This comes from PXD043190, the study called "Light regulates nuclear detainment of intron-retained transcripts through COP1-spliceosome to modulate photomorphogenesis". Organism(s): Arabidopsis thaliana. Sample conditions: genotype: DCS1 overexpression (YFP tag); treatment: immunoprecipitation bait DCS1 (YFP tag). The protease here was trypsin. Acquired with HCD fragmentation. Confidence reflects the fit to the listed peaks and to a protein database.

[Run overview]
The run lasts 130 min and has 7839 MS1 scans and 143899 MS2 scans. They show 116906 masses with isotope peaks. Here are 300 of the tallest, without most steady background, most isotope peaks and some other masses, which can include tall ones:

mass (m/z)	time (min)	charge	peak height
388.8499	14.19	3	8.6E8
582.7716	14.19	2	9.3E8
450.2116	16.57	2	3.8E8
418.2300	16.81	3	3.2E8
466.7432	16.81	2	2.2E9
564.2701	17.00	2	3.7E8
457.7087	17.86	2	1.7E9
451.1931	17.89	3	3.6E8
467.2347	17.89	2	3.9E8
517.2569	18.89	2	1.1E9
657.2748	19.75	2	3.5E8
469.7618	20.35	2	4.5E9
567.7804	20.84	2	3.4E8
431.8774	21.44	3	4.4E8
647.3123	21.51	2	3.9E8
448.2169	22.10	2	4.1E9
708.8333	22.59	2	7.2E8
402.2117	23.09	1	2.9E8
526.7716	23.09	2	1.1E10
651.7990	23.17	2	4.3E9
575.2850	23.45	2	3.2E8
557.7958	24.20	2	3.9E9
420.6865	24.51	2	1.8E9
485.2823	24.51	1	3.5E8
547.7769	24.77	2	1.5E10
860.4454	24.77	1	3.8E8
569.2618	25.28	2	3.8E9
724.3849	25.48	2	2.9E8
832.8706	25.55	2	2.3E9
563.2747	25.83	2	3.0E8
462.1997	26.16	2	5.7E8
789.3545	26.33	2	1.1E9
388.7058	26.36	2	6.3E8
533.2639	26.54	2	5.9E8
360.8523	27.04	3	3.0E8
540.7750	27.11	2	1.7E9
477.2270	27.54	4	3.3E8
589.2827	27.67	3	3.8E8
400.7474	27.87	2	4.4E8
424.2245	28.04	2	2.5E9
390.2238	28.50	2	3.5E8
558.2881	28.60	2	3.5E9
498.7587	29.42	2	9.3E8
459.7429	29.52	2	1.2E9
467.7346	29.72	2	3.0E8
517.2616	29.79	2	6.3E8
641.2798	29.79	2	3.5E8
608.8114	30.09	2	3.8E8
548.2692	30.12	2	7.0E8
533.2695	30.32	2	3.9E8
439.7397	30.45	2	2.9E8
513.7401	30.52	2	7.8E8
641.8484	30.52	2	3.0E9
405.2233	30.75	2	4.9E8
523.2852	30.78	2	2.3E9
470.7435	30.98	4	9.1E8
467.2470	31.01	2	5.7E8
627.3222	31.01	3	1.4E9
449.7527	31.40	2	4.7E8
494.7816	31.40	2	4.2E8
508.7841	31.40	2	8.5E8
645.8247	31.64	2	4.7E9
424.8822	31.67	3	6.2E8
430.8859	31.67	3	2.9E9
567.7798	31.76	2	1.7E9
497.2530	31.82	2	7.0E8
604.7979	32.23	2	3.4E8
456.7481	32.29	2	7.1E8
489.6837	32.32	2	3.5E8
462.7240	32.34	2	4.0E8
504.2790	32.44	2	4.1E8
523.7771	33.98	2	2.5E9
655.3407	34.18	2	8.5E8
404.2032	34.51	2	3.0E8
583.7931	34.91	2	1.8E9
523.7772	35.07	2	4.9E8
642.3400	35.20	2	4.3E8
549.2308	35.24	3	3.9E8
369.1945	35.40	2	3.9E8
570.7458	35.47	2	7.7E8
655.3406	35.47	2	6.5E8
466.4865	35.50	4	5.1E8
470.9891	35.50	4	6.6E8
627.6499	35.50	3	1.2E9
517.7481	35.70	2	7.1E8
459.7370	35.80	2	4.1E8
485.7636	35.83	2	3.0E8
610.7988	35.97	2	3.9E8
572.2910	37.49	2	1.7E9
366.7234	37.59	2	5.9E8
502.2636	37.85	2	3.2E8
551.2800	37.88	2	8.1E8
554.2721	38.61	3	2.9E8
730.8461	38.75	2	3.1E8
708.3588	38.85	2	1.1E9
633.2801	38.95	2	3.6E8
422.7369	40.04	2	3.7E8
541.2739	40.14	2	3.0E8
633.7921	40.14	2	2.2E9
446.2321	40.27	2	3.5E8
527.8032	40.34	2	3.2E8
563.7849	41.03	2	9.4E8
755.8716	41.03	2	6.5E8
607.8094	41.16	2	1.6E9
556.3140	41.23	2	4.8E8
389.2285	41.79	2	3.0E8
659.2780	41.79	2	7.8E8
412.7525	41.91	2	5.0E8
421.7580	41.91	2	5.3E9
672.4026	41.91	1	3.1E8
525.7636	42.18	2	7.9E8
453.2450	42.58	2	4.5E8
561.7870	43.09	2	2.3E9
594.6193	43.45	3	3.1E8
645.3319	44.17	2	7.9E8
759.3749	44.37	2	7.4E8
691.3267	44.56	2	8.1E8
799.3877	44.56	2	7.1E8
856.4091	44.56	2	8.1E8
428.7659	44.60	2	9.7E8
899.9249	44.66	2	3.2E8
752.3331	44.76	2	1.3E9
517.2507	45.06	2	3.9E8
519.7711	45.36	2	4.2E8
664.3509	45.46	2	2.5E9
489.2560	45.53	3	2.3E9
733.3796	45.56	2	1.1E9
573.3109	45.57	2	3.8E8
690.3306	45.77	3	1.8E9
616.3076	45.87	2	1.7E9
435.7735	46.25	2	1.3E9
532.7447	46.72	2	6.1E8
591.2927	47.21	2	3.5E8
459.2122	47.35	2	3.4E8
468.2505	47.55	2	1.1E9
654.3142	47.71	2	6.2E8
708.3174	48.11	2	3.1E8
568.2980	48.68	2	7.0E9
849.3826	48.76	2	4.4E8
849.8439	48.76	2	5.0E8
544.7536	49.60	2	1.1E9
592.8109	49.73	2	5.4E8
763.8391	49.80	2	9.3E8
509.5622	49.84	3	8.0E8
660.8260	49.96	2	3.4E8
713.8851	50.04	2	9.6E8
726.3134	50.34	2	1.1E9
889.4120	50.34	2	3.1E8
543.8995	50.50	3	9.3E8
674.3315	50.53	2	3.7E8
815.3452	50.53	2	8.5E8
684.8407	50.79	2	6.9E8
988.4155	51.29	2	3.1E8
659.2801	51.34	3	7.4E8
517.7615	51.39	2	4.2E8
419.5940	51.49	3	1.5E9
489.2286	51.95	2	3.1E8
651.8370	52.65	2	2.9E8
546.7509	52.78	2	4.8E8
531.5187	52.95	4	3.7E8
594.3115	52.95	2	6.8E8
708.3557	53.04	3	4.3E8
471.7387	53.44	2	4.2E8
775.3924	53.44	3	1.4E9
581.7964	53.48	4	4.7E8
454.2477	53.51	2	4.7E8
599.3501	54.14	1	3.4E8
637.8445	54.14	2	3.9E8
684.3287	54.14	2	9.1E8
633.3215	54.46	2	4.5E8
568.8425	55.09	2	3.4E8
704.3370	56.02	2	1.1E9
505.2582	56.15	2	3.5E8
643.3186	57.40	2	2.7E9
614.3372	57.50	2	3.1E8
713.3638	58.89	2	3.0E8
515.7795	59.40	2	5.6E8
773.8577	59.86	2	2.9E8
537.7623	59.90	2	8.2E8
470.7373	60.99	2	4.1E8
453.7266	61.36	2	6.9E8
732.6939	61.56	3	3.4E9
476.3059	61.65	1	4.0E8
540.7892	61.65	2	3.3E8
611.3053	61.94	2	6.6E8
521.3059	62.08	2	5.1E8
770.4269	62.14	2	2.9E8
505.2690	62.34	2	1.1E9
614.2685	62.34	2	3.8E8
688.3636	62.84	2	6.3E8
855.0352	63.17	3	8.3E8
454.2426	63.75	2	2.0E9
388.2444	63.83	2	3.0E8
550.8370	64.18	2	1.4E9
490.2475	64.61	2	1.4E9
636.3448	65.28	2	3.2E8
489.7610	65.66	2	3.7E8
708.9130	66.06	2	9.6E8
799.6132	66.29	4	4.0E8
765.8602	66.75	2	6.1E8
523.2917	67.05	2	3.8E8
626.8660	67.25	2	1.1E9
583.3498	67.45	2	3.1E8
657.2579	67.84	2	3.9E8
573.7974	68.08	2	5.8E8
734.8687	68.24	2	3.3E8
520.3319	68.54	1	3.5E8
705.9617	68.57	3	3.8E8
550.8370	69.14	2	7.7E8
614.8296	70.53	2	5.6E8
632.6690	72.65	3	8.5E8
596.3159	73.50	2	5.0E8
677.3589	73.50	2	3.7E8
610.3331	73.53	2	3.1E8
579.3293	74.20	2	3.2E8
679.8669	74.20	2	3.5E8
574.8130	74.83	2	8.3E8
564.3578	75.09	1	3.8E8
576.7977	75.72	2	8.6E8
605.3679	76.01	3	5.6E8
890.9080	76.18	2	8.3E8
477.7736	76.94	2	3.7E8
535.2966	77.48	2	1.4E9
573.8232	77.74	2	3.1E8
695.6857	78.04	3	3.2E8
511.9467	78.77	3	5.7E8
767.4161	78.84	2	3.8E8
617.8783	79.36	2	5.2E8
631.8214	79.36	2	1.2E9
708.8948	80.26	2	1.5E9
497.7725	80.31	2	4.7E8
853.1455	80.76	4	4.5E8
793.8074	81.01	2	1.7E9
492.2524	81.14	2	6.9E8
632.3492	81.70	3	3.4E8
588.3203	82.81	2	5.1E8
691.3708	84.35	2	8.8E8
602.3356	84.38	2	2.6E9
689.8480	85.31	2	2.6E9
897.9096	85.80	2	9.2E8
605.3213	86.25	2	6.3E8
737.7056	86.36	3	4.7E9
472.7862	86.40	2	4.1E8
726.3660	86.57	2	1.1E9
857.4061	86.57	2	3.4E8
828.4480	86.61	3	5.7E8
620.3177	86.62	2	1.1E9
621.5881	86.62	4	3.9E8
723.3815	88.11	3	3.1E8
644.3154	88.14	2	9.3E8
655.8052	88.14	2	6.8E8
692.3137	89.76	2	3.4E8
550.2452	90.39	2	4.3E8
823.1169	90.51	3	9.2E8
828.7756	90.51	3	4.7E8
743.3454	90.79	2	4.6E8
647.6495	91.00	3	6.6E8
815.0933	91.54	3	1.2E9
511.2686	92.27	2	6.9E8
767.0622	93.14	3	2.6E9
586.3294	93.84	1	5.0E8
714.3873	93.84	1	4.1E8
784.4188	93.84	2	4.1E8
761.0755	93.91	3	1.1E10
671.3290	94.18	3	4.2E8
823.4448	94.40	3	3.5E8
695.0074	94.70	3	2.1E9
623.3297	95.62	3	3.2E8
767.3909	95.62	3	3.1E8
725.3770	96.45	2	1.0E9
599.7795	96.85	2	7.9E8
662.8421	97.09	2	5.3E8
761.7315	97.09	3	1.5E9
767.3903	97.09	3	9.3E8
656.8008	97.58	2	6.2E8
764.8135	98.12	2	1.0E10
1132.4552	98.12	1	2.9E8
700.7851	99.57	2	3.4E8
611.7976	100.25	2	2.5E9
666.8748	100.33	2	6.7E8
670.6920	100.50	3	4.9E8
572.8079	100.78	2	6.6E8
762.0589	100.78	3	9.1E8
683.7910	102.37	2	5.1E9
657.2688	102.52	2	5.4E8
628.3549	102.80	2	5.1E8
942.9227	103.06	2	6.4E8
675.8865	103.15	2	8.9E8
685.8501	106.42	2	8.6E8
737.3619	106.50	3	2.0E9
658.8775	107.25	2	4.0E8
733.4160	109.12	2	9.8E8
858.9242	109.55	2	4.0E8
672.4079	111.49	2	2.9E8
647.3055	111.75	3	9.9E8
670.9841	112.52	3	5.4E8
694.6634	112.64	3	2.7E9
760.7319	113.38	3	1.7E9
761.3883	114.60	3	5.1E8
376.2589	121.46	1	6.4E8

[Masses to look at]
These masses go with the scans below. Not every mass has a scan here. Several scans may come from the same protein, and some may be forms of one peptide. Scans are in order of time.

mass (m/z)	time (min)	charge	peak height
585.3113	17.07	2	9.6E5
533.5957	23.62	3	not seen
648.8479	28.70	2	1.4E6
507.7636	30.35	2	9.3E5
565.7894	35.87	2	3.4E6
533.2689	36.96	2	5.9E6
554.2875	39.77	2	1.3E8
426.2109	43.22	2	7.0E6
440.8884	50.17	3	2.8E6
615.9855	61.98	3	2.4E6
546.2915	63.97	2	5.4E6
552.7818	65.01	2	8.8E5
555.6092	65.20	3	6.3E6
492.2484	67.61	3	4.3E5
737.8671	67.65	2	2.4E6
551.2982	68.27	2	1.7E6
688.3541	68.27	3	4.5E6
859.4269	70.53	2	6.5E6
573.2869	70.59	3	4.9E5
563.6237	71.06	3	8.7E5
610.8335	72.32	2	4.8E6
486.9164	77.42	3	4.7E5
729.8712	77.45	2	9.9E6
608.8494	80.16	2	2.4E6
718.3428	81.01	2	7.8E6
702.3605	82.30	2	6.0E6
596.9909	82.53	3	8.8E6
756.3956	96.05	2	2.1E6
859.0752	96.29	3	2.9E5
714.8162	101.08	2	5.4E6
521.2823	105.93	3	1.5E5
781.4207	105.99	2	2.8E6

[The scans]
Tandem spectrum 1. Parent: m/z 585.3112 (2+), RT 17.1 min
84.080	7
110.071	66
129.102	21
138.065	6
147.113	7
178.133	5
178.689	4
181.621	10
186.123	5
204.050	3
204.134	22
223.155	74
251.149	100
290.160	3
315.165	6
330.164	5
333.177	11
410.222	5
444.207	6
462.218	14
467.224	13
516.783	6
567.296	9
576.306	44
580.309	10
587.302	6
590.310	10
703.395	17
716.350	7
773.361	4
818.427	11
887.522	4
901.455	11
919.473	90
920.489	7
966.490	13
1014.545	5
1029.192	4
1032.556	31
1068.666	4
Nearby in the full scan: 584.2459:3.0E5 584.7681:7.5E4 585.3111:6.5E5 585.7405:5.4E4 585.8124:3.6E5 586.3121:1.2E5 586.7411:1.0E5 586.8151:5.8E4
Best match: HLTDLKEEGK
ID confidence: 99%
From: hypothetical protein (AT9943_LOCUS7852, A0A7G2EEC1)
Fragment matches: imm. K-NH3 84.08; imm. H 110.07; y1-H2O 129.10; y1 147.11; y2-H2O 186.12; y2 204.13; a2 223.16; b2 251.15; y3-H2O 315.17; internal LTD 330.16; y3 333.18; b7-H2O^2+ 410.22; y4-H2O 444.21; y4 462.22; b4 467.22; y9^2+ 516.78; prec-H2O^2+ 576.31; b5 580.31; y5 590.31; y6 703.40; y7 818.43; y8-H2O 901.46; y8 919.47; b8 966.49; y9-H2O 1014.55; y9 1032.56

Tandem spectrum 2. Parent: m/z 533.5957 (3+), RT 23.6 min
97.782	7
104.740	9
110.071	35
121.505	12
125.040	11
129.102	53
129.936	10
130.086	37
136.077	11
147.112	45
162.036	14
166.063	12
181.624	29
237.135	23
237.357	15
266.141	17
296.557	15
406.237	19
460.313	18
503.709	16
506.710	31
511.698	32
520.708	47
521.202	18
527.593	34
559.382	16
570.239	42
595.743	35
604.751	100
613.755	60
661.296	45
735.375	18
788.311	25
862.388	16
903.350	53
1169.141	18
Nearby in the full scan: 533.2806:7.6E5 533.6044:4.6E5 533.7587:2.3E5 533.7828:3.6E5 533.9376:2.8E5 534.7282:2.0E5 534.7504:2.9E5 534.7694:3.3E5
Best match: EESRGNDDHVSIIK
ID confidence: 99%
From: 14-3-3-like protein GF14 nu (GRF7, Q96300)
Fragment matches: imm. H 110.07; y1-H2O 129.10; y1-NH3 130.09; y1 147.11; internal HV 237.14; y7^2+ 406.24; y4 460.31; b9-H2O^2+ 511.70; b9^2+ 520.71; prec-H2O^3+ 527.59; y5 559.38; b10^2+ 570.24; b11-H2O^2+ 604.75; b11^2+ 613.76; b12-H2O^2+ 661.30; y13^2+ 735.38; b7 788.31; b8 903.35

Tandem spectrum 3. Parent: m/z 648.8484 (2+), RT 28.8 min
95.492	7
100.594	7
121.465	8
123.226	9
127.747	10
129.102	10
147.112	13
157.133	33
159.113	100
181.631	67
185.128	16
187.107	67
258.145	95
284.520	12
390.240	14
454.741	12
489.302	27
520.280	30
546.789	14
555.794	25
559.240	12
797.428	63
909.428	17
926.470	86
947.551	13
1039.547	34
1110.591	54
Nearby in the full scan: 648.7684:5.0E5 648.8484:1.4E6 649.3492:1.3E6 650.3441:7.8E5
Best match: SVAIEGNHVGSVK
ID confidence: 99%
From: Fatty-acid-binding protein 1 (FAP1, Q9M1X2)
Fragment matches: y1-H2O 129.10; y1 147.11; internal AI-CO 157.13; a2 159.11; internal AI 185.13; b2 187.11; b3 258.15; y4 390.24; y5 489.30; y10^2+ 520.28; y11-H2O^2+ 546.79; y11^2+ 555.79; y8 797.43; y9 926.47; y10 1039.55; y11 1110.59

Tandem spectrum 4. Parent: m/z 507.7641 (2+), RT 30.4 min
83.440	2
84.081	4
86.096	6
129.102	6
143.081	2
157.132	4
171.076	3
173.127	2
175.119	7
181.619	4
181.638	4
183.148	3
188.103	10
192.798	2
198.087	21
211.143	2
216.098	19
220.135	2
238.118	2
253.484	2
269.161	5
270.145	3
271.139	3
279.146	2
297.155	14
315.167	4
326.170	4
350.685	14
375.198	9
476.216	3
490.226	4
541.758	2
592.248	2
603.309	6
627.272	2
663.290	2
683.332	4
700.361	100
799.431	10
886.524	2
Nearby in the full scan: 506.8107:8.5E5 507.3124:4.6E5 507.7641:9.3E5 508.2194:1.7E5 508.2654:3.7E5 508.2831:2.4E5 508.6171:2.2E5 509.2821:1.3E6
Best match: NTVPLDAER
ID confidence: 99%
From: Exocyst subunit Exo70 family protein (EXO70F1, F4K8Y6)
Fragment matches: imm. L/I 86.10; y1 175.12; internal PL-CO 183.15; a2 188.10; b2-H2O 198.09; internal PL 211.14; b2 216.10; b3-H2O 297.16; b3 315.17; internal PLD 326.17; y6^2+ 350.69; y3 375.20; y4 490.23; y5 603.31; y6-NH3 683.33; y6 700.36; y7 799.43

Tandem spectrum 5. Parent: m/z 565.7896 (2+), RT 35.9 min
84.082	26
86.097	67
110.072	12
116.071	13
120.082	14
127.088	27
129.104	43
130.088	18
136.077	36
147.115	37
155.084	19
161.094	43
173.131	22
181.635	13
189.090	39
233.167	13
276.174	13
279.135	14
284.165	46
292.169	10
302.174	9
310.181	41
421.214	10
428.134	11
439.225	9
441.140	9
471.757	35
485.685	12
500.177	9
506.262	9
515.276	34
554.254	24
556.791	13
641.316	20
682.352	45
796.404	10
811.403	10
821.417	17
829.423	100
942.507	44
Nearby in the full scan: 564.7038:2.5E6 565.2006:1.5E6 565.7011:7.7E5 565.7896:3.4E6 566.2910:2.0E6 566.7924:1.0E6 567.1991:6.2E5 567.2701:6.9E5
Best match: TSLFKDEYK
ID confidence: 99%
From: Fatty-acid-binding protein 1 (FAP1, Q9M1X2)
Fragment matches: imm. K-NH3 84.08; imm. L/I 86.10; imm. F 120.08; y1-H2O 129.10; y1-NH3 130.09; imm. Y 136.08; y1 147.12; a2 161.09; b2 189.09; internal FK 276.17; b3-H2O 284.17; y2-H2O 292.17; b3 302.17; y2 310.18; y3-H2O 421.21; y3 439.23; y7^2+ 471.76; y8^2+ 515.28; y4 554.25; prec-H2O^2+ 556.79; y5 682.35; b7 821.42; y6 829.42; y7 942.51

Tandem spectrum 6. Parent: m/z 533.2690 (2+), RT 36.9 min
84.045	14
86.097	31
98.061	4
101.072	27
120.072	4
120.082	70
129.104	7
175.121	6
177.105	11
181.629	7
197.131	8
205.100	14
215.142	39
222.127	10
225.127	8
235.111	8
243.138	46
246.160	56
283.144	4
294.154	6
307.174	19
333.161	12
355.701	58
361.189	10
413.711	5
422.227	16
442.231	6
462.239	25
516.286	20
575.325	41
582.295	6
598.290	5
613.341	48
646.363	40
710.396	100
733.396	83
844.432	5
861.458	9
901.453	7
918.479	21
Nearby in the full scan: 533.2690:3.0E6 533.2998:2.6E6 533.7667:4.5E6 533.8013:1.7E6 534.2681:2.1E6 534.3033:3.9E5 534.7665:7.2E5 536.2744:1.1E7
Best match: FGQSALTDAR
ID confidence: 99%
From: T10O24.12 (Q9XIK2)
Fragment matches: imm. Q-NH3 84.05; imm. L/I 86.10; imm. Q 101.07; imm. F 120.08; y1 175.12; a2 177.11; internal LT-H2O 197.13; b2 205.10; internal LT 215.14; y2 246.16; b3 333.16; y3 361.19; y8-H2O^2+ 422.23; y4 462.24; y5 575.33; y6 646.36; y7 733.40; y8-NH3 844.43; y8 861.46; y9-NH3 901.45; y9 918.48

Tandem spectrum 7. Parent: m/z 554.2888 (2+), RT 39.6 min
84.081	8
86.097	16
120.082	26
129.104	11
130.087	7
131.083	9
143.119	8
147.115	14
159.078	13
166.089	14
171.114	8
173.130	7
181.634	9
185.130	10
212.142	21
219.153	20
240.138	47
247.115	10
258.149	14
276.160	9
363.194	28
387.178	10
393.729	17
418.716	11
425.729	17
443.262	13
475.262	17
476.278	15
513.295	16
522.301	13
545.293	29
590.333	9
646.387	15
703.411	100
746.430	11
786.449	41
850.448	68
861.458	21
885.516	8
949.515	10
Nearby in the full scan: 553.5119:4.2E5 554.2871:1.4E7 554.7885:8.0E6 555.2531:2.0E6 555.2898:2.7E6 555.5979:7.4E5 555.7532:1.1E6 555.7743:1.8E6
Best match: GTVM[+15.9949]GGLLSEK
ID confidence: 99%
From: hypothetical protein (AT9943_LOCUS7852, A0A7G2EEC1)
Fragment matches: imm. K-NH3 84.08; imm. L/I 86.10; y1-H2O 129.10; y1-NH3 130.09; a2 131.08; internal GL-CO 143.12; y1 147.12; b2 159.08; internal GL 171.11; b3-H2O 240.14; internal VM[+15.9949] 247.12; b3 258.15; y2 276.16; y3 363.19; b4-H2O 387.18; y8-CH4SO^2+ 393.73; y8^2+ 425.73; y9-CH4SO^2+ 443.26; y9^2+ 475.26; y4 476.28; prec-CH4SO^2+ 522.30; prec-H2O^2+ 545.29; y6 646.39; y7 703.41; y8-CH4SO 786.45; y8 850.45; y9-CH4SO 885.52; y9 949.52

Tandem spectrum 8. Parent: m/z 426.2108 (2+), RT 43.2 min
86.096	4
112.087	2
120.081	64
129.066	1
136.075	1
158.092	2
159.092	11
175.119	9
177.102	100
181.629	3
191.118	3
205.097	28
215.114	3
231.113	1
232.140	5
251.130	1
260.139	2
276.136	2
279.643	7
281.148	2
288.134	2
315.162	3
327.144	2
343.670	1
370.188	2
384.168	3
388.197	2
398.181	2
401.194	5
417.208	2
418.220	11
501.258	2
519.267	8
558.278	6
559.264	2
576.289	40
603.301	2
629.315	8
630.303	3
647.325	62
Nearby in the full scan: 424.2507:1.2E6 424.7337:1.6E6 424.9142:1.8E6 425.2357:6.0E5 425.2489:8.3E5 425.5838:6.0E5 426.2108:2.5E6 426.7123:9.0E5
Best match: GFAGTWGR
ID confidence: 99%
From: Protein TIC 55, chloroplastic (TIC55, Q9SK50)
Fragment matches: imm. R-NH3 112.09; imm. F 120.08; internal AG 129.07; y1-NH3 158.09; imm. W 159.09; y1 175.12; a2 177.10; b2 205.10; y2-NH3 215.11; y2 232.14; y4-H2O^2+ 251.13; y4^2+ 260.14; b3 276.14; y5-H2O^2+ 279.64; internal TW 288.13; y6-H2O^2+ 315.16; y3-NH3 401.19; prec-H2O^2+ 417.21; y3 418.22; y4-H2O 501.26; y4 519.27; y5-H2O 558.28; y5-NH3 559.26; y5 576.29; y6-H2O 629.32; y6-NH3 630.30; y6 647.33

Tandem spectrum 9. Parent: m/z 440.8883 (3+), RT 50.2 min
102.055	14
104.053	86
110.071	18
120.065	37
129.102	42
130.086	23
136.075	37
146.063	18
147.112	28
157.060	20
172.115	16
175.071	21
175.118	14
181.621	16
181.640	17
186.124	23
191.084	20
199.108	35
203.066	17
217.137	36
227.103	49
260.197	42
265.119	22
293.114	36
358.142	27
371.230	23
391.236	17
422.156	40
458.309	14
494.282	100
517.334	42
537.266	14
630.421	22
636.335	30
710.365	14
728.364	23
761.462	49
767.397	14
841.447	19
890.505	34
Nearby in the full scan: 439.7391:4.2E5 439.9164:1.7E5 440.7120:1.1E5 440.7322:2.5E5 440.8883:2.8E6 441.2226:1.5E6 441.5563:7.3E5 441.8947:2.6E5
Best match: MSDPEMIKEIK
ID confidence: 99%
From: Pyridoxal 5'-phosphate synthase subunit PDX1.1 (PDX11, O80448)
Fragment matches: imm. E 102.06; imm. M 104.05; y1-H2O 129.10; y1-NH3 130.09; y1 147.11; internal SD-CO 175.07; a2 191.08; internal PE-CO 199.11; internal SD 203.07; internal PE 227.10; y2 260.20; internal PEM 358.14; y3-H2O 371.23; y8^2+ 494.28; y4 517.33; y5 630.42; internal PEMIKE 728.36; y6 761.46; y7 890.51

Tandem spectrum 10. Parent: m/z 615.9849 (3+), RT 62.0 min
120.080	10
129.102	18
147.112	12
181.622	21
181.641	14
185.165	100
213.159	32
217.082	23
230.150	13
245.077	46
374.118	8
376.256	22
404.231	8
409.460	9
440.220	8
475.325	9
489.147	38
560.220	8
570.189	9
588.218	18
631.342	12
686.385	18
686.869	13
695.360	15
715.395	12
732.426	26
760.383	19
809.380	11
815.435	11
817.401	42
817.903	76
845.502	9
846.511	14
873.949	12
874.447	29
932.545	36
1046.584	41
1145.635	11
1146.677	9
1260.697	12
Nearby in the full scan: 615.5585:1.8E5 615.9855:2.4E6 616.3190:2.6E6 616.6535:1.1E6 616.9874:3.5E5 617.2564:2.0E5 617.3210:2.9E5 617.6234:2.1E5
Best match: VLDEEDVNSIQEVTKK
ID confidence: 99%
From: hypothetical protein (AT9943_LOCUS7852, A0A7G2EEC1)
Fragment matches: y1-H2O 129.10; y1 147.11; a2 185.17; b2 213.16; internal DE-CO 217.08; internal TK 230.15; internal DE 245.08; internal DEE 374.12; y3 376.26; y4 475.33; internal DEED 489.15; y12^2+ 695.36; y6-NH3 715.40; y6 732.43; y14^2+ 817.40; y14^2+ isotope 817.90; y7 845.50; y15^2+ 873.95; y8 932.55; y9 1046.58; y10 1145.64; y11 1260.70

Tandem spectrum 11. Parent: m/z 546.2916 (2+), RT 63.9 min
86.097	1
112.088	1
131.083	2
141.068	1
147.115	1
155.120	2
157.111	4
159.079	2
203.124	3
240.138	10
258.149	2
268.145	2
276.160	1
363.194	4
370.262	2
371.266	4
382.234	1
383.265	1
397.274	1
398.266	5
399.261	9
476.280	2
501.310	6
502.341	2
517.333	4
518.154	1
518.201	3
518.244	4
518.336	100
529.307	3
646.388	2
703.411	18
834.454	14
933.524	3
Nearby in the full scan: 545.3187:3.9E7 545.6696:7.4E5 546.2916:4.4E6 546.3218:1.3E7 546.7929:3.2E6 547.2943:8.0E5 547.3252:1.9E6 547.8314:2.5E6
Against scan 7, the neutral mass is about 15.99 Da lighter. Recurring here: that scan's b2, b3, y1, y2, y3, y4, y6 and y7. Moved by the same mass: scan 7's y8 to 834.45, y9 to 933.52.
Best match: GTVMGGLLSEK
ID confidence: 99%
From: hypothetical protein (AT9943_LOCUS7852, A0A7G2EEC1)
Fragment matches: imm. L/I 86.10; a2 131.08; b2-H2O 141.07; y1 147.12; b2 159.08; b3-H2O 240.14; b3 258.15; y2 276.16; y3 363.19; y4 476.28; y6 646.39; y7 703.41; y8 834.45; y9 933.52

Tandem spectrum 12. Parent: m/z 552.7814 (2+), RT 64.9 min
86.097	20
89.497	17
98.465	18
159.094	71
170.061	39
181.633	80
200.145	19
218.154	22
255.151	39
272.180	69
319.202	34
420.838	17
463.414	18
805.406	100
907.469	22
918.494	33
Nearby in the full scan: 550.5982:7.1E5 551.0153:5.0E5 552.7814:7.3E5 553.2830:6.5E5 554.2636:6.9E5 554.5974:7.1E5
Best match: WLDEELTAK
ID confidence: 98%
From: Nuclear-pore anchor (NUA, A4GSN8)
Fragment matches: imm. L/I 86.10; imm. W 159.09; y2 218.15; a2 272.18; y3 319.20; y7 805.41; y8 918.49

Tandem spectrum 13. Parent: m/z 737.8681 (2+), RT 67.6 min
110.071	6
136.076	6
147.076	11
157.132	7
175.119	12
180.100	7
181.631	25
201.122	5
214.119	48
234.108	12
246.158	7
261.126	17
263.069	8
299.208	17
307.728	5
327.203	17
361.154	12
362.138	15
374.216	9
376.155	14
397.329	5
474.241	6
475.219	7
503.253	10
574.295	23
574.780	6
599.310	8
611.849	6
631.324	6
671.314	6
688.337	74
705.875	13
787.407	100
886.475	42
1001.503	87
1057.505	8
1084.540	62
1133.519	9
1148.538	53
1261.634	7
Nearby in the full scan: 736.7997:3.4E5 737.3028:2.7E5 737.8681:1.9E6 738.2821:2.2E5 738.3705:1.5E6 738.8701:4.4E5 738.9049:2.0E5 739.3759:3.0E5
Best match: GGVIM[+15.9949]DVVNAEQAR
ID confidence: 99%
From: Pyridoxal 5'-phosphate synthase subunit PDX1.1 (PDX11, O80448) (or a close relative)
Fragment matches: y1 175.12; b3 214.12; y2 246.16; internal IM[+15.9949] 261.13; internal M[+15.9949]D 263.07; a4 299.21; b4 327.20; internal M[+15.9949]DV 362.14; y3 374.22; internal IM[+15.9949]D 376.16; b5 474.24; y4 503.25; y5 574.30; y10^2+ 574.78; y11^2+ 631.32; y6-NH3 671.31; b7 688.34; prec-CH4SO^2+ 705.88; b8 787.41; y8 886.48; y9 1001.50; y10-CH4SO 1084.54; y10 1148.54; y11 1261.63

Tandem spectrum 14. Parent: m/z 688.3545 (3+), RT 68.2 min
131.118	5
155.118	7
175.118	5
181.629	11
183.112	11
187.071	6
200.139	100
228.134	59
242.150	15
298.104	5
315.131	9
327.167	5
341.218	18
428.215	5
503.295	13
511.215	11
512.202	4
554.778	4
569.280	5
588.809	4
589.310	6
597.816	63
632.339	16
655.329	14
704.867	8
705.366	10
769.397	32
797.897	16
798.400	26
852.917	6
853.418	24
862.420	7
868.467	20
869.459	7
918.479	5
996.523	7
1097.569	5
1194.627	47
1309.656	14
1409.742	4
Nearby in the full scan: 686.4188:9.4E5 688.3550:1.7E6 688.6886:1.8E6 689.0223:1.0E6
Best match: NIIQGEVDPTQVHESLQR
ID confidence: 99%
From: Tubulin gamma-2 chain (TUBG2, P38558) (or a close relative)
Fragment matches: y1 175.12; internal GE 187.07; a2 200.14; b2 228.13; internal IQ 242.15; internal QGE 315.13; internal PTQ 327.17; b3 341.22; internal IQGE 428.22; y4 503.30; y10-H2O^2+ 588.81; y10-NH3^2+ 589.31; y10^2+ 597.82; y5 632.34; y12^2+ 704.87; y12^2+ isotope 705.37; y6 769.40; y14^2+ 797.90; y14^2+ isotope 798.40; y15-H2O^2+ 852.92; y15-NH3^2+ 853.42; y7 868.47; y16^2+ 918.48; y8 996.52; y9 1097.57; y10 1194.63; y11 1309.66

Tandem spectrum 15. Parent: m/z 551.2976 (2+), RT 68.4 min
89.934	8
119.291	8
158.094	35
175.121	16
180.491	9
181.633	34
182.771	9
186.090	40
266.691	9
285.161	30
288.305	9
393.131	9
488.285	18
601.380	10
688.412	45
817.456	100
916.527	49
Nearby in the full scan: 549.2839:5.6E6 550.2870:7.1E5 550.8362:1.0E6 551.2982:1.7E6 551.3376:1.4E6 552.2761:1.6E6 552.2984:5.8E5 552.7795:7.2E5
Best match: NAVESILAER
ID confidence: 99%
From: Probable serine/threonine protein kinase IREH1 (IREH1, F4J6F6) (or a close relative)
Fragment matches: a2 158.09; y1 175.12; b2 186.09; b3 285.16; y4 488.29; y5 601.38; y6 688.41; y7 817.46; y8 916.53

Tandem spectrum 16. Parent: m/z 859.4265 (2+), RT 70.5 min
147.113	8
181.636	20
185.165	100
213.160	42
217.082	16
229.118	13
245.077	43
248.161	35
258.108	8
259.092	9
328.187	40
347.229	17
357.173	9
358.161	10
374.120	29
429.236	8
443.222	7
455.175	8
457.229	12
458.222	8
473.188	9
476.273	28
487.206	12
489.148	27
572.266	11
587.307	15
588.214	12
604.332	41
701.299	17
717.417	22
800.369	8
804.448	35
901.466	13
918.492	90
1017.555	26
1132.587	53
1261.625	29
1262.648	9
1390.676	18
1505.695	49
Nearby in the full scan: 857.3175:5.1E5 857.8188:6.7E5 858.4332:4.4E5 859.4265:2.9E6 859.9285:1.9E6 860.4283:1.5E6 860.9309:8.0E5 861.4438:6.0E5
Against scan 10, this peptide measures about 128.09 Da lighter. Recurring here: that scan's b2 and y1. Shifted by that mass: scan 10's y3 to 248.16 (y2 here), y4 to 347.23 (y3 here), y6 to 604.33 (y5 here), y7 to 717.42 (y6 here), y8 to 804.45 (y7 here).
Best match: VLDEEDVNSIQEVTK
ID confidence: 99%
From: hypothetical protein (AT9943_LOCUS7852, A0A7G2EEC1)
Fragment matches: y1 147.11; a2 185.17; b2 213.16; internal DE-CO 217.08; internal LD 229.12; internal DE 245.08; y2 248.16; internal QE 258.11; internal EE 259.09; b3 328.19; y3 347.23; internal LDE 358.16; internal DEE 374.12; a4 429.24; internal NSIQ 443.22; b4 457.23; internal SIQE 458.22; internal EEDV 473.19; y4 476.27; internal LDEE 487.21; internal DEED 489.15; y5-NH3 587.31; y5 604.33; b6 701.30; y6 717.42; b7 800.37; y7 804.45; y8-NH3 901.47; y8 918.49; y9 1017.56; y10 1132.59; y11 1261.63; y12 1390.68; y13 1505.70

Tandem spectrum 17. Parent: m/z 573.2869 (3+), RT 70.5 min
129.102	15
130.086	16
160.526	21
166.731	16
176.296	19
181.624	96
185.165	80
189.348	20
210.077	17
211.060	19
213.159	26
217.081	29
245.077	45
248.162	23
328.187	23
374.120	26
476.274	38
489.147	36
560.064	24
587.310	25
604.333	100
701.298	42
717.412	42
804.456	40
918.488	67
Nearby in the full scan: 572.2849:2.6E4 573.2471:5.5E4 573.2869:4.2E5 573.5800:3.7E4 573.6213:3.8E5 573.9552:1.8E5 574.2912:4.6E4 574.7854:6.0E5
The same neutral mass as scan 16, at another charge and at about the same time. Recurring here: that scan's b3, b6, y2, y4, y5, y6, y7 and y8.
Best match: VLDEEDVNSIQEVTK
ID confidence: 99%
From: hypothetical protein (AT9943_LOCUS7852, A0A7G2EEC1)
Fragment matches: y1-H2O 129.10; y1-NH3 130.09; a2 185.17; b2 213.16; internal DE-CO 217.08; internal DE 245.08; y2 248.16; b3 328.19; internal DEE 374.12; y4 476.27; internal DEED 489.15; y5-NH3 587.31; y5 604.33; b6 701.30; y6 717.41; y7 804.46; y8 918.49

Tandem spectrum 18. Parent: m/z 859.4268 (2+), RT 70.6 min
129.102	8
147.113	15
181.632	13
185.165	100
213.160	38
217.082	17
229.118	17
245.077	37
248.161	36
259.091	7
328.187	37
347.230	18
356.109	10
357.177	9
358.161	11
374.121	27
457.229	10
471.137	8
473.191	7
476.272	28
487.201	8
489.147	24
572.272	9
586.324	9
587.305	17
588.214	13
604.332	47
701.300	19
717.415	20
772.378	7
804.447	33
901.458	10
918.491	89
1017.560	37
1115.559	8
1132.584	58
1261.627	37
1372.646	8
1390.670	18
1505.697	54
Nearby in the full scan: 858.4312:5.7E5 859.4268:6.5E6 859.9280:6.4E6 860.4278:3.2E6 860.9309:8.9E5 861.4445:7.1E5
Same neutral mass as scan 17, in a different charge state and at about the same time. Shared peaks include that scan's b3, b6, y2, y4, y5, y6, y7 and y8.
Best match: VLDEEDVNSIQEVTK
ID confidence: 99%
From: hypothetical protein (AT9943_LOCUS7852, A0A7G2EEC1)
Fragment matches: y1-H2O 129.10; y1 147.11; a2 185.17; b2 213.16; internal DE-CO 217.08; internal LD 229.12; internal DE 245.08; y2 248.16; internal EE 259.09; b3 328.19; y3 347.23; internal DEE-H2O 356.11; internal QEV 357.18; internal LDE 358.16; internal DEE 374.12; b4 457.23; internal EEDV 473.19; y4 476.27; internal LDEE 487.20; internal DEED 489.15; y5-H2O 586.32; y5-NH3 587.31; y5 604.33; b6 701.30; y6 717.42; y7 804.45; y8-NH3 901.46; y8 918.49; y9 1017.56; y10-NH3 1115.56; y10 1132.58; y11 1261.63; y12 1390.67; y13 1505.70

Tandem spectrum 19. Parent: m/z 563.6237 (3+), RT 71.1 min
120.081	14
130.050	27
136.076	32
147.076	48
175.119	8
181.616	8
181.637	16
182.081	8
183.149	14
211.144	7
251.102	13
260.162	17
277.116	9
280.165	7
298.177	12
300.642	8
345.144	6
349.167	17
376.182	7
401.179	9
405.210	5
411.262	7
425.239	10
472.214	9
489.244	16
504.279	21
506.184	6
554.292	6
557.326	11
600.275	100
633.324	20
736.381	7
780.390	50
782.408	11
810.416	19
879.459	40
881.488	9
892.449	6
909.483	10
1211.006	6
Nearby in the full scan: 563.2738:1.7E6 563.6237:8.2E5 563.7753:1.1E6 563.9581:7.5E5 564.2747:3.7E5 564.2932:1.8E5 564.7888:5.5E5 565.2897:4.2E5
Best match: REDAQPLVFEVTER
ID confidence: 99%
From: Protein TIC 55, chloroplastic (TIC55, Q9SK50)
Fragment matches: imm. F 120.08; y1 175.12; internal PL-CO 183.15; internal PL 211.14; b5^2+ 300.64; b6^2+ 349.17; b3 401.18; y3 405.21; b4 472.21; y4 504.28; b5 600.28; y5 633.32; y6 780.39; b7 810.42; y7 879.46; a8 881.49; b8-NH3 892.45; b8 909.48

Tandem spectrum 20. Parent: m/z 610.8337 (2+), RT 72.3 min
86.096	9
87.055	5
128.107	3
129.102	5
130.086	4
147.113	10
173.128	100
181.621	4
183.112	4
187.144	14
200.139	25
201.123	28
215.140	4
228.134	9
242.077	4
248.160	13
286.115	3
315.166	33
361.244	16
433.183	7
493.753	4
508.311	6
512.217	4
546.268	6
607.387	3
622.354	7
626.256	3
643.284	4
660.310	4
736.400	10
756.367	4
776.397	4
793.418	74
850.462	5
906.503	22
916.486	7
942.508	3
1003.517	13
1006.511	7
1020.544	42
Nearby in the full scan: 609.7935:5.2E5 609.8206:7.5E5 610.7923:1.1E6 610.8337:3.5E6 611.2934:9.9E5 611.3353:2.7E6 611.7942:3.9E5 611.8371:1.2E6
Best match: SINLGNNFITK
ID confidence: 99%
From: T10O24.12 (Q9XIK2)
Fragment matches: imm. L/I 86.10; imm. N 87.06; y1-H2O 129.10; y1-NH3 130.09; y1 147.11; a2 173.13; b2-H2O 183.11; internal IT-CO 187.14; internal IN-CO 200.14; b2 201.12; internal IT 215.14; internal IN 228.13; y2 248.16; internal GNN 286.12; b3 315.17; y3 361.24; internal GNNF 433.18; y4 508.31; y5 622.35; y6 736.40; y7-NH3 776.40; y7 793.42; y8 906.50; y9-NH3 1003.52; y9 1020.54

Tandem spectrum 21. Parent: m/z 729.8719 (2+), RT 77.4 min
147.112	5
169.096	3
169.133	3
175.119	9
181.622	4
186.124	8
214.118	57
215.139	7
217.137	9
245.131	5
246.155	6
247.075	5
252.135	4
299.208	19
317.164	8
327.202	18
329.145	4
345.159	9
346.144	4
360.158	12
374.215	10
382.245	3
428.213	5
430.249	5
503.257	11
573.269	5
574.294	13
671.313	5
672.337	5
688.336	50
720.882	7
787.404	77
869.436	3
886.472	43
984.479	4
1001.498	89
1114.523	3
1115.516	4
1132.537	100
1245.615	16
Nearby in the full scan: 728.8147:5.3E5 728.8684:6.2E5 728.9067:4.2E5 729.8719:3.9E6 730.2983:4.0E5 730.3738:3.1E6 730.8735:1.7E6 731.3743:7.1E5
Against scan 13, this peptide measures about 15.99 Da lighter. The peaks in common include that scan's b4, y1, y2, y3, y4, y5, y8 and y9. Moved by the same mass: that scan's b7 to 672.34, y10 to 1132.54, y11 to 1245.62.
Best match: GGVIMDVVNAEQAR
ID confidence: 99%
From: Pyridoxal 5'-phosphate synthase subunit PDX1.1 (PDX11, O80448) (or a close relative)
Fragment matches: y1 175.12; a3 186.12; b3 214.12; internal IM-CO 217.14; internal IM 245.13; y2 246.16; internal MD 247.08; a4 299.21; b4 327.20; internal AEQ 329.15; internal MDV 346.14; internal IMD 360.16; y3 374.22; internal DVVN 428.21; y4 503.26; b6 573.27; y5 574.29; y6-NH3 671.31; b7 672.34; y6 688.34; y7 787.40; y8 886.47; y9-NH3 984.48; y9 1001.50; y10-H2O 1114.52; y10-NH3 1115.52; y10 1132.54; y11 1245.62

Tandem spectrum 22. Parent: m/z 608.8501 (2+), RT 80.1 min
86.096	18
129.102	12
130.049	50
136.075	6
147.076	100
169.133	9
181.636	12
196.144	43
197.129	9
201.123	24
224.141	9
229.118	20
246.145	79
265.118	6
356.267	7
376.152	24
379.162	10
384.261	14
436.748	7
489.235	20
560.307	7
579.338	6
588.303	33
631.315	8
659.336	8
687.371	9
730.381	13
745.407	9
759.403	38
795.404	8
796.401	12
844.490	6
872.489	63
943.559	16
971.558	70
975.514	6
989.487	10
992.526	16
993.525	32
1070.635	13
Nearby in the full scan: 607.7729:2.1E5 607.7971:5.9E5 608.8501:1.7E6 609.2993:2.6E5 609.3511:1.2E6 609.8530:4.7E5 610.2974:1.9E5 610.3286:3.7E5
Best match: KIAAPYDLVVQ
ID confidence: 99%
From: Pyridoxal 5'-phosphate synthase subunit PDX1.1 (PDX11, O80448)
Fragment matches: imm. L/I 86.10; y1-NH3 130.05; imm. Y 136.08; y1 147.08; y2-NH3 229.12; y2 246.15; a4 356.27; internal PYD 376.15; b4 384.26; b8^2+ 436.75; internal PYDL 489.24; internal PYDLV 588.30; internal PYDLVV 687.37; b7 759.40; a8 844.49; b8 872.49; a9 943.56; b9 971.56; y9 975.51

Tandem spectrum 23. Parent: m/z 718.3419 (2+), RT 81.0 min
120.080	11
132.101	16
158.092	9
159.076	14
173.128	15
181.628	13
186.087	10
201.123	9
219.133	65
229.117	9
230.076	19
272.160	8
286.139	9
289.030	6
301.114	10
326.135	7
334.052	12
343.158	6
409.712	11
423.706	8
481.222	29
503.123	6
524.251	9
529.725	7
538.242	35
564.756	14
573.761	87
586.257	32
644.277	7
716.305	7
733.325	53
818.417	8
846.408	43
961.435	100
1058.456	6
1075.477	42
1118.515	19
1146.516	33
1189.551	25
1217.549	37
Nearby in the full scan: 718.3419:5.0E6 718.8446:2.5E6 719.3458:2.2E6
Best match: NAREDFLDNAASL
ID confidence: 99%
From: Fatty-acid-binding protein 1 (FAP1, Q9M1X2)
Fragment matches: imm. F 120.08; y1 132.10; a2 158.09; internal AS 159.08; b2 186.09; y2-H2O 201.12; y2 219.13; internal LD 229.12; internal DN 230.08; y3-H2O 272.16; internal DNA 301.11; internal LDN 343.16; b7^2+ 423.71; b8^2+ 481.22; b9-NH3^2+ 529.73; b9^2+ 538.24; b10-H2O^2+ 564.76; b10^2+ 573.76; b5 586.26; b12-NH3^2+ 644.28; b6-NH3 716.31; b6 733.33; a7 818.42; b7 846.41; b8 961.44; b9-NH3 1058.46; b9 1075.48; a10 1118.52; b10 1146.52; a11 1189.55; b11 1217.55

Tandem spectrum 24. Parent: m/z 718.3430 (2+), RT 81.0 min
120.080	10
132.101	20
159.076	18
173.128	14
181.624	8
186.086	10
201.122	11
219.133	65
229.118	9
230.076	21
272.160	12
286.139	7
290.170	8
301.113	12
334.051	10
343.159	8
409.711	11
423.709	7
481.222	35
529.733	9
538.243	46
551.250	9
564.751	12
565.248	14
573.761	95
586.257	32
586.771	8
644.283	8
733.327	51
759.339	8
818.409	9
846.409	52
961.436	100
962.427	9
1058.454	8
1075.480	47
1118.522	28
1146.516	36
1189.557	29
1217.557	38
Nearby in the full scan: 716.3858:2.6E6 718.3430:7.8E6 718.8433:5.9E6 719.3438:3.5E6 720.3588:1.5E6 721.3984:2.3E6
Same precursor as scan 23 and at about the same time. Shared peaks include that scan's b8^2+, b9, b9^2+, b10, b10^2+, b11, y1 and y2.
Best match: NAREDFLDNAASL
ID confidence: 99%
From: Fatty-acid-binding protein 1 (FAP1, Q9M1X2)
Fragment matches: imm. F 120.08; y1 132.10; internal AS 159.08; b2 186.09; y2-H2O 201.12; y2 219.13; internal LD 229.12; internal DN 230.08; y3-H2O 272.16; y3 290.17; internal DNA 301.11; internal LDN 343.16; b7^2+ 423.71; b8^2+ 481.22; b9-NH3^2+ 529.73; b9^2+ 538.24; b10-H2O^2+ 564.75; b10-NH3^2+ 565.25; b10^2+ 573.76; b5 586.26; b12-NH3^2+ 644.28; b6 733.33; a7 818.41; b7 846.41; b8 961.44; b9-NH3 1058.45; b9 1075.48; a10 1118.52; b10 1146.52; a11 1189.56; b11 1217.56

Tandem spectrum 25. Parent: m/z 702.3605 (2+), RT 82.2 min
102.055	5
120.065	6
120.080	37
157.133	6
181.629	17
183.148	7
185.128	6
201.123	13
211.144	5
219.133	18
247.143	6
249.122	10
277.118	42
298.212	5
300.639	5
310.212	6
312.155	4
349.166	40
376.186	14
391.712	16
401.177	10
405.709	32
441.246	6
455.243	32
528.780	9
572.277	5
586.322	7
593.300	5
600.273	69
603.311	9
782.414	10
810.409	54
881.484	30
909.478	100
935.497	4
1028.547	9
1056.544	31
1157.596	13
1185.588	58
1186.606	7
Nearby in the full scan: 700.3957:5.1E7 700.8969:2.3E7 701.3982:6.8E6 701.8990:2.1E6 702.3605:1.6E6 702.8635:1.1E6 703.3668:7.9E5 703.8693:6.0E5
Compared with scan 19, the neutral mass is about 285.14 Da lighter. The peaks in common include scan 19's b3, b5, b6^2+, b7 and b8. Moved by the same mass: that scan's y3 to 120.07 (y1 here), y4 to 219.13 (y2 here).
Best match: REDAQPLVFEVT
ID confidence: 99%
From: Protein TIC 55, chloroplastic (TIC55, Q9SK50)
Fragment matches: y1-H2O 102.06; y1 120.07; imm. F 120.08; internal PL-CO 183.15; y2-H2O 201.12; internal PL 211.14; y2 219.13; internal VF 247.14; internal FE-CO 249.12; internal FE 277.12; internal PLV 310.21; b6^2+ 349.17; internal VFE 376.19; b3 401.18; b7^2+ 405.71; b8^2+ 455.24; b9^2+ 528.78; a5 572.28; internal PLVFE 586.32; b10^2+ 593.30; b5 600.27; a7 782.41; b7 810.41; a8 881.48; b8 909.48; a9 1028.55; b9 1056.54; a10 1157.60; b10 1185.59

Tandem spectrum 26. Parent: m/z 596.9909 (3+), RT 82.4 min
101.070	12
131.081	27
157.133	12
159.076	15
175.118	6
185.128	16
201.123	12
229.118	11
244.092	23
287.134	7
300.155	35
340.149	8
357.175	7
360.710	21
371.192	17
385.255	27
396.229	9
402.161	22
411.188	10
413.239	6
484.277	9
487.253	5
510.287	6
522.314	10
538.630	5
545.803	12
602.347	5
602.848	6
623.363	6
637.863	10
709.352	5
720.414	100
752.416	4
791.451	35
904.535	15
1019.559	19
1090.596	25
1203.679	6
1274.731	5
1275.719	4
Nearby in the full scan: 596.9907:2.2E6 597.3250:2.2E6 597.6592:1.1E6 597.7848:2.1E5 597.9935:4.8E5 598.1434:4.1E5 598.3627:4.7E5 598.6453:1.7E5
Best match: SAQDIALADLAPTHPIR
ID confidence: 99%
From: 14-3-3-like protein GF14 nu (GRF7, Q96300) (or a close relative)
Fragment matches: imm. Q 101.07; a2 131.08; internal IA-CO 157.13; b2 159.08; y1 175.12; internal IA 185.13; internal DI-CO 201.12; internal DI 229.12; internal QD 244.09; b3 287.13; internal DIA 300.16; internal QDI 357.18; y6^2+ 360.71; internal ALAD 371.19; y3 385.26; y7^2+ 396.23; b4 402.16; internal DIAL 413.24; y9^2+ 510.29; y4 522.31; y10^2+ 545.80; y11^2+ 602.35; y11^2+ isotope 602.85; y5 623.36; y12^2+ 637.86; y6 720.41; y7 791.45; y8 904.54; y9 1019.56; y10 1090.60; y11 1203.68

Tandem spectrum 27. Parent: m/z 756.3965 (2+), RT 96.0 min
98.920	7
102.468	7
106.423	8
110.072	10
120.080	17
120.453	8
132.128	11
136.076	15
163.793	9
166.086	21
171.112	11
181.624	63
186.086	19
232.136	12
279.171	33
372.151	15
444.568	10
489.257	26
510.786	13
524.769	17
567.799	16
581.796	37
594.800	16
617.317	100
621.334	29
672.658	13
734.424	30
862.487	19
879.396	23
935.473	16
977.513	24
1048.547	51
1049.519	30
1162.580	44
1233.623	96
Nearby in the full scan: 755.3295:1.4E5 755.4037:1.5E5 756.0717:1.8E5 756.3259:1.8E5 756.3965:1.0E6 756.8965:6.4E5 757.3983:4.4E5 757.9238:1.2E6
Best match: LGLAEHIQDANAIF
ID confidence: 99%
From: hypothetical protein (AT9943_LOCUS7852, A0A7G2EEC1)
Fragment matches: imm. H 110.07; imm. F 120.08; y1 166.09; b2 171.11; internal AN 186.09; y2 279.17; internal DANA 372.15; b9^2+ 489.26; b10^2+ 524.77; b11^2+ 581.80; b12^2+ 617.32; b6 621.33; b7 734.42; b8 862.49; b9 977.51; b10 1048.55; b11 1162.58; b12 1233.62

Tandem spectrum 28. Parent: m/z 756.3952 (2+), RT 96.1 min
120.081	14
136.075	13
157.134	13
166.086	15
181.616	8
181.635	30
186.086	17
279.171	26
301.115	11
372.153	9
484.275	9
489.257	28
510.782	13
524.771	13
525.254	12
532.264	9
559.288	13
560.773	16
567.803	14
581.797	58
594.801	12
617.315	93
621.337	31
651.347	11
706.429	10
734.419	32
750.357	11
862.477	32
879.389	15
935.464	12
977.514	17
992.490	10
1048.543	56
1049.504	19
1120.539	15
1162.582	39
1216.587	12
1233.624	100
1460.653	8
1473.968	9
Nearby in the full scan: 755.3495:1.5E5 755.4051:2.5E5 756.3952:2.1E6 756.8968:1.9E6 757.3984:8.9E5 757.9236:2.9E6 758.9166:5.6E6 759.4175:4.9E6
The same precursor as scan 27 and at about the same time. Recurring here: scan 27's b10, b10^2+, b11, b11^2+, b12, b12^2+, y1 and y2.
Best match: LGLAEHIQDANAIF
ID confidence: 99%
From: hypothetical protein (AT9943_LOCUS7852, A0A7G2EEC1)
Fragment matches: imm. F 120.08; y1 166.09; internal AN 186.09; y2 279.17; internal DAN 301.12; internal DANA 372.15; b5 484.28; b9^2+ 489.26; b10^2+ 524.77; b11^2+ 581.80; b12^2+ 617.32; b6 621.34; a7 706.43; b7 734.42; b8 862.48; b9 977.51; b10 1048.54; b11 1162.58; b12-NH3 1216.59; b12 1233.62

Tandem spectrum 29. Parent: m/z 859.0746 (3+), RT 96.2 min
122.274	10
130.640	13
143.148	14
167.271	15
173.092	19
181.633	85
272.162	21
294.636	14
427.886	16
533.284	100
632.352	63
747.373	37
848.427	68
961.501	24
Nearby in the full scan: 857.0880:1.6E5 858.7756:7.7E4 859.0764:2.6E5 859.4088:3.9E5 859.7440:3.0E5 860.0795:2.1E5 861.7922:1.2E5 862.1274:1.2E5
Best match: TAVLEAPDVDNGESSEITDVPNFR
ID confidence: 90%
From: Serine/threonine-protein kinase BSK3 (BSK3, Q8W4L3)
Fragment matches: b2 173.09; b3 272.16; y4 533.28; y5 632.35; y6 747.37; y7 848.43

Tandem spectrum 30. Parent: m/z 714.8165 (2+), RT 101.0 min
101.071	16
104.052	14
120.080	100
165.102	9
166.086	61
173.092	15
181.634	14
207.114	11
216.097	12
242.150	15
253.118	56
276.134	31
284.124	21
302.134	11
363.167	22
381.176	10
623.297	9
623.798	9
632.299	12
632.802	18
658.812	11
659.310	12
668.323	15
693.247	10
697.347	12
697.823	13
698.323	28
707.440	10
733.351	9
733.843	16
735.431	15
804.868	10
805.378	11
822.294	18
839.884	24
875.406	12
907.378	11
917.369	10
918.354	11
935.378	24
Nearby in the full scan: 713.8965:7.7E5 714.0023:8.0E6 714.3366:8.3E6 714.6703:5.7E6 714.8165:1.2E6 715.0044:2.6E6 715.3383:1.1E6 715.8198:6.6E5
Best match: FGGSDNDELLQSF
ID confidence: 99%
From: Fatty-acid-binding protein 1 (FAP1, Q9M1X2)
Fragment matches: imm. Q 101.07; imm. F 120.08; y1 166.09; internal QS 216.10; internal LQ 242.15; y2 253.12; y3-H2O 363.17; y3 381.18; b7 693.25; b8 822.29; a9 907.38; b9-H2O 917.37; b9-NH3 918.35; b9 935.38

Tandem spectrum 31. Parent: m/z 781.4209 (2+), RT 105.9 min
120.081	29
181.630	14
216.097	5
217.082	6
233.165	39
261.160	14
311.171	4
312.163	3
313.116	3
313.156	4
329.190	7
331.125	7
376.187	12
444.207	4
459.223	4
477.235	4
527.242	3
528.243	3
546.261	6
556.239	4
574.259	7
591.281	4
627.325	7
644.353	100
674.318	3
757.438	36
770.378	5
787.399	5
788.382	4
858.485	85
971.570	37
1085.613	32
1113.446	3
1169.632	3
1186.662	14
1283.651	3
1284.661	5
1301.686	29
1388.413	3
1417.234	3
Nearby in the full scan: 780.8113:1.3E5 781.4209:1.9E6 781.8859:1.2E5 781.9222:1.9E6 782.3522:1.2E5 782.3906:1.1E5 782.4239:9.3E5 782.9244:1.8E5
Best match: FLDTNLTIPFAGPR
ID confidence: 99%
From: hypothetical protein (AT9943_LOCUS7852, A0A7G2EEC1)
Fragment matches: imm. F 120.08; internal TN 216.10; internal DT 217.08; a2 233.17; b2 261.16; y3-NH3 312.16; internal DTN-H2O 313.12; internal DTN 331.13; b3 376.19; internal LDTN 444.21; b4-H2O 459.22; b4 477.24; b5 591.28; y6-NH3 627.33; y6 644.35; y7 757.44; b7-H2O 787.40; b7-NH3 788.38; y8 858.49; y9 971.57; y10 1085.61; y11-NH3 1169.63; y11 1186.66; y12-NH3 1284.66; y12 1301.69

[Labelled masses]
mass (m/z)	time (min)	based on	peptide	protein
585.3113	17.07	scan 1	HLTDLKEEGK	hypothetical protein (A0A7G2EEC1)
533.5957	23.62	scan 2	EESRGNDDHVSIIK	GRF7
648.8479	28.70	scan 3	SVAIEGNHVGSVK	FAP1
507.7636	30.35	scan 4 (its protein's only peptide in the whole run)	NTVPLDAER	EXO70F1 (rests on one peptide)
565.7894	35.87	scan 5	TSLFKDEYK	FAP1
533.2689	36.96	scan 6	FGQSALTDAR	T10O24.12 (Q9XIK2)
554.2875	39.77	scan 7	GTVM[+15.9949]GGLLSEK	hypothetical protein (A0A7G2EEC1)
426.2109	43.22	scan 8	GFAGTWGR	TIC55
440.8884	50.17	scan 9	MSDPEMIKEIK	PDX11
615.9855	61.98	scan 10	VLDEEDVNSIQEVTKK	hypothetical protein (A0A7G2EEC1)
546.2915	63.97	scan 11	GTVMGGLLSEK	hypothetical protein (A0A7G2EEC1)
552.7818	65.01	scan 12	WLDEELTAK	NUA
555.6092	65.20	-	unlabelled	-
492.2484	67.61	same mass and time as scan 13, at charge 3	GGVIM[+15.9949]DVVNAEQAR	PDX11 (or a close relative)
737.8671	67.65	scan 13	GGVIM[+15.9949]DVVNAEQAR	PDX11 (or a close relative)
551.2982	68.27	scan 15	NAVESILAER	IREH1 (or a close relative)
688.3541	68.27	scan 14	NIIQGEVDPTQVHESLQR	TUBG2 (or a close relative)
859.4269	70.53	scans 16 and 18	VLDEEDVNSIQEVTK	hypothetical protein (A0A7G2EEC1)
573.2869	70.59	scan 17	VLDEEDVNSIQEVTK	hypothetical protein (A0A7G2EEC1)
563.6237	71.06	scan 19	REDAQPLVFEVTER	TIC55
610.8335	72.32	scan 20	SINLGNNFITK	T10O24.12 (Q9XIK2)
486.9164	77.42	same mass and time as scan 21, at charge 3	GGVIMDVVNAEQAR	PDX11 (or a close relative)
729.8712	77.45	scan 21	GGVIMDVVNAEQAR	PDX11 (or a close relative)
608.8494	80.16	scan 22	KIAAPYDLVVQ	PDX11
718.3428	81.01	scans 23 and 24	NAREDFLDNAASL	FAP1
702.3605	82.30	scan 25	REDAQPLVFEVT	TIC55
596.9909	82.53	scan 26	SAQDIALADLAPTHPIR	GRF7 (or a close relative)
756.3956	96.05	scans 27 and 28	LGLAEHIQDANAIF	hypothetical protein (A0A7G2EEC1)
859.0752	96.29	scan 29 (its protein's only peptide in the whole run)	TAVLEAPDVDNGESSEITDVPNFR	BSK3 (rests on one peptide)
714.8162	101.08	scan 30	FGGSDNDELLQSF	FAP1
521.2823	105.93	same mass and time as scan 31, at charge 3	FLDTNLTIPFAGPR	hypothetical protein (A0A7G2EEC1)
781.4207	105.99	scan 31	FLDTNLTIPFAGPR	hypothetical protein (A0A7G2EEC1)

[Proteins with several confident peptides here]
- Scans 1, 7, 10, 11, 16, 17, 18, 27, 28 and 31: 6 peptides of hypothetical protein (AT9943_LOCUS7852, A0A7G2EEC1). These scans cover residues 182-191, 248-272, 335-348 and 351-366 of its 2252 residues.
- Scans 2 and 26: 2 peptides of 14-3-3-like protein GF14 nu (GRF7, Q96300). These scans cover residues 73-86 and 157-173 of its 265 residues. 1 of the peptides could also come from a close relative.
- Scans 3, 5, 23, 24 and 30: 4 peptides of Fatty-acid-binding protein 1 (FAP1, Q9M1X2). These scans cover residues 191-212, 230-242 and 263-275 of its 279 residues.
- Scans 6 and 20: 2 peptides of T10O24.12 (Q9XIK2). These scans cover residues 646-666 of its 681 residues.
- Scans 8, 19 and 25: 3 peptides of Protein TIC 55, chloroplastic (TIC55, Q9SK50). These scans cover residues 256-269 and 273-280 of its 539 residues.
- Scans 9, 13, 21 and 22: 3 peptides of Pyridoxal 5'-phosphate synthase subunit PDX1.1 (PDX11, O80448). These scans cover residues 36-49, 78-88 and 205-215 of its 309 residues. 1 of the peptides could also come from a close relative.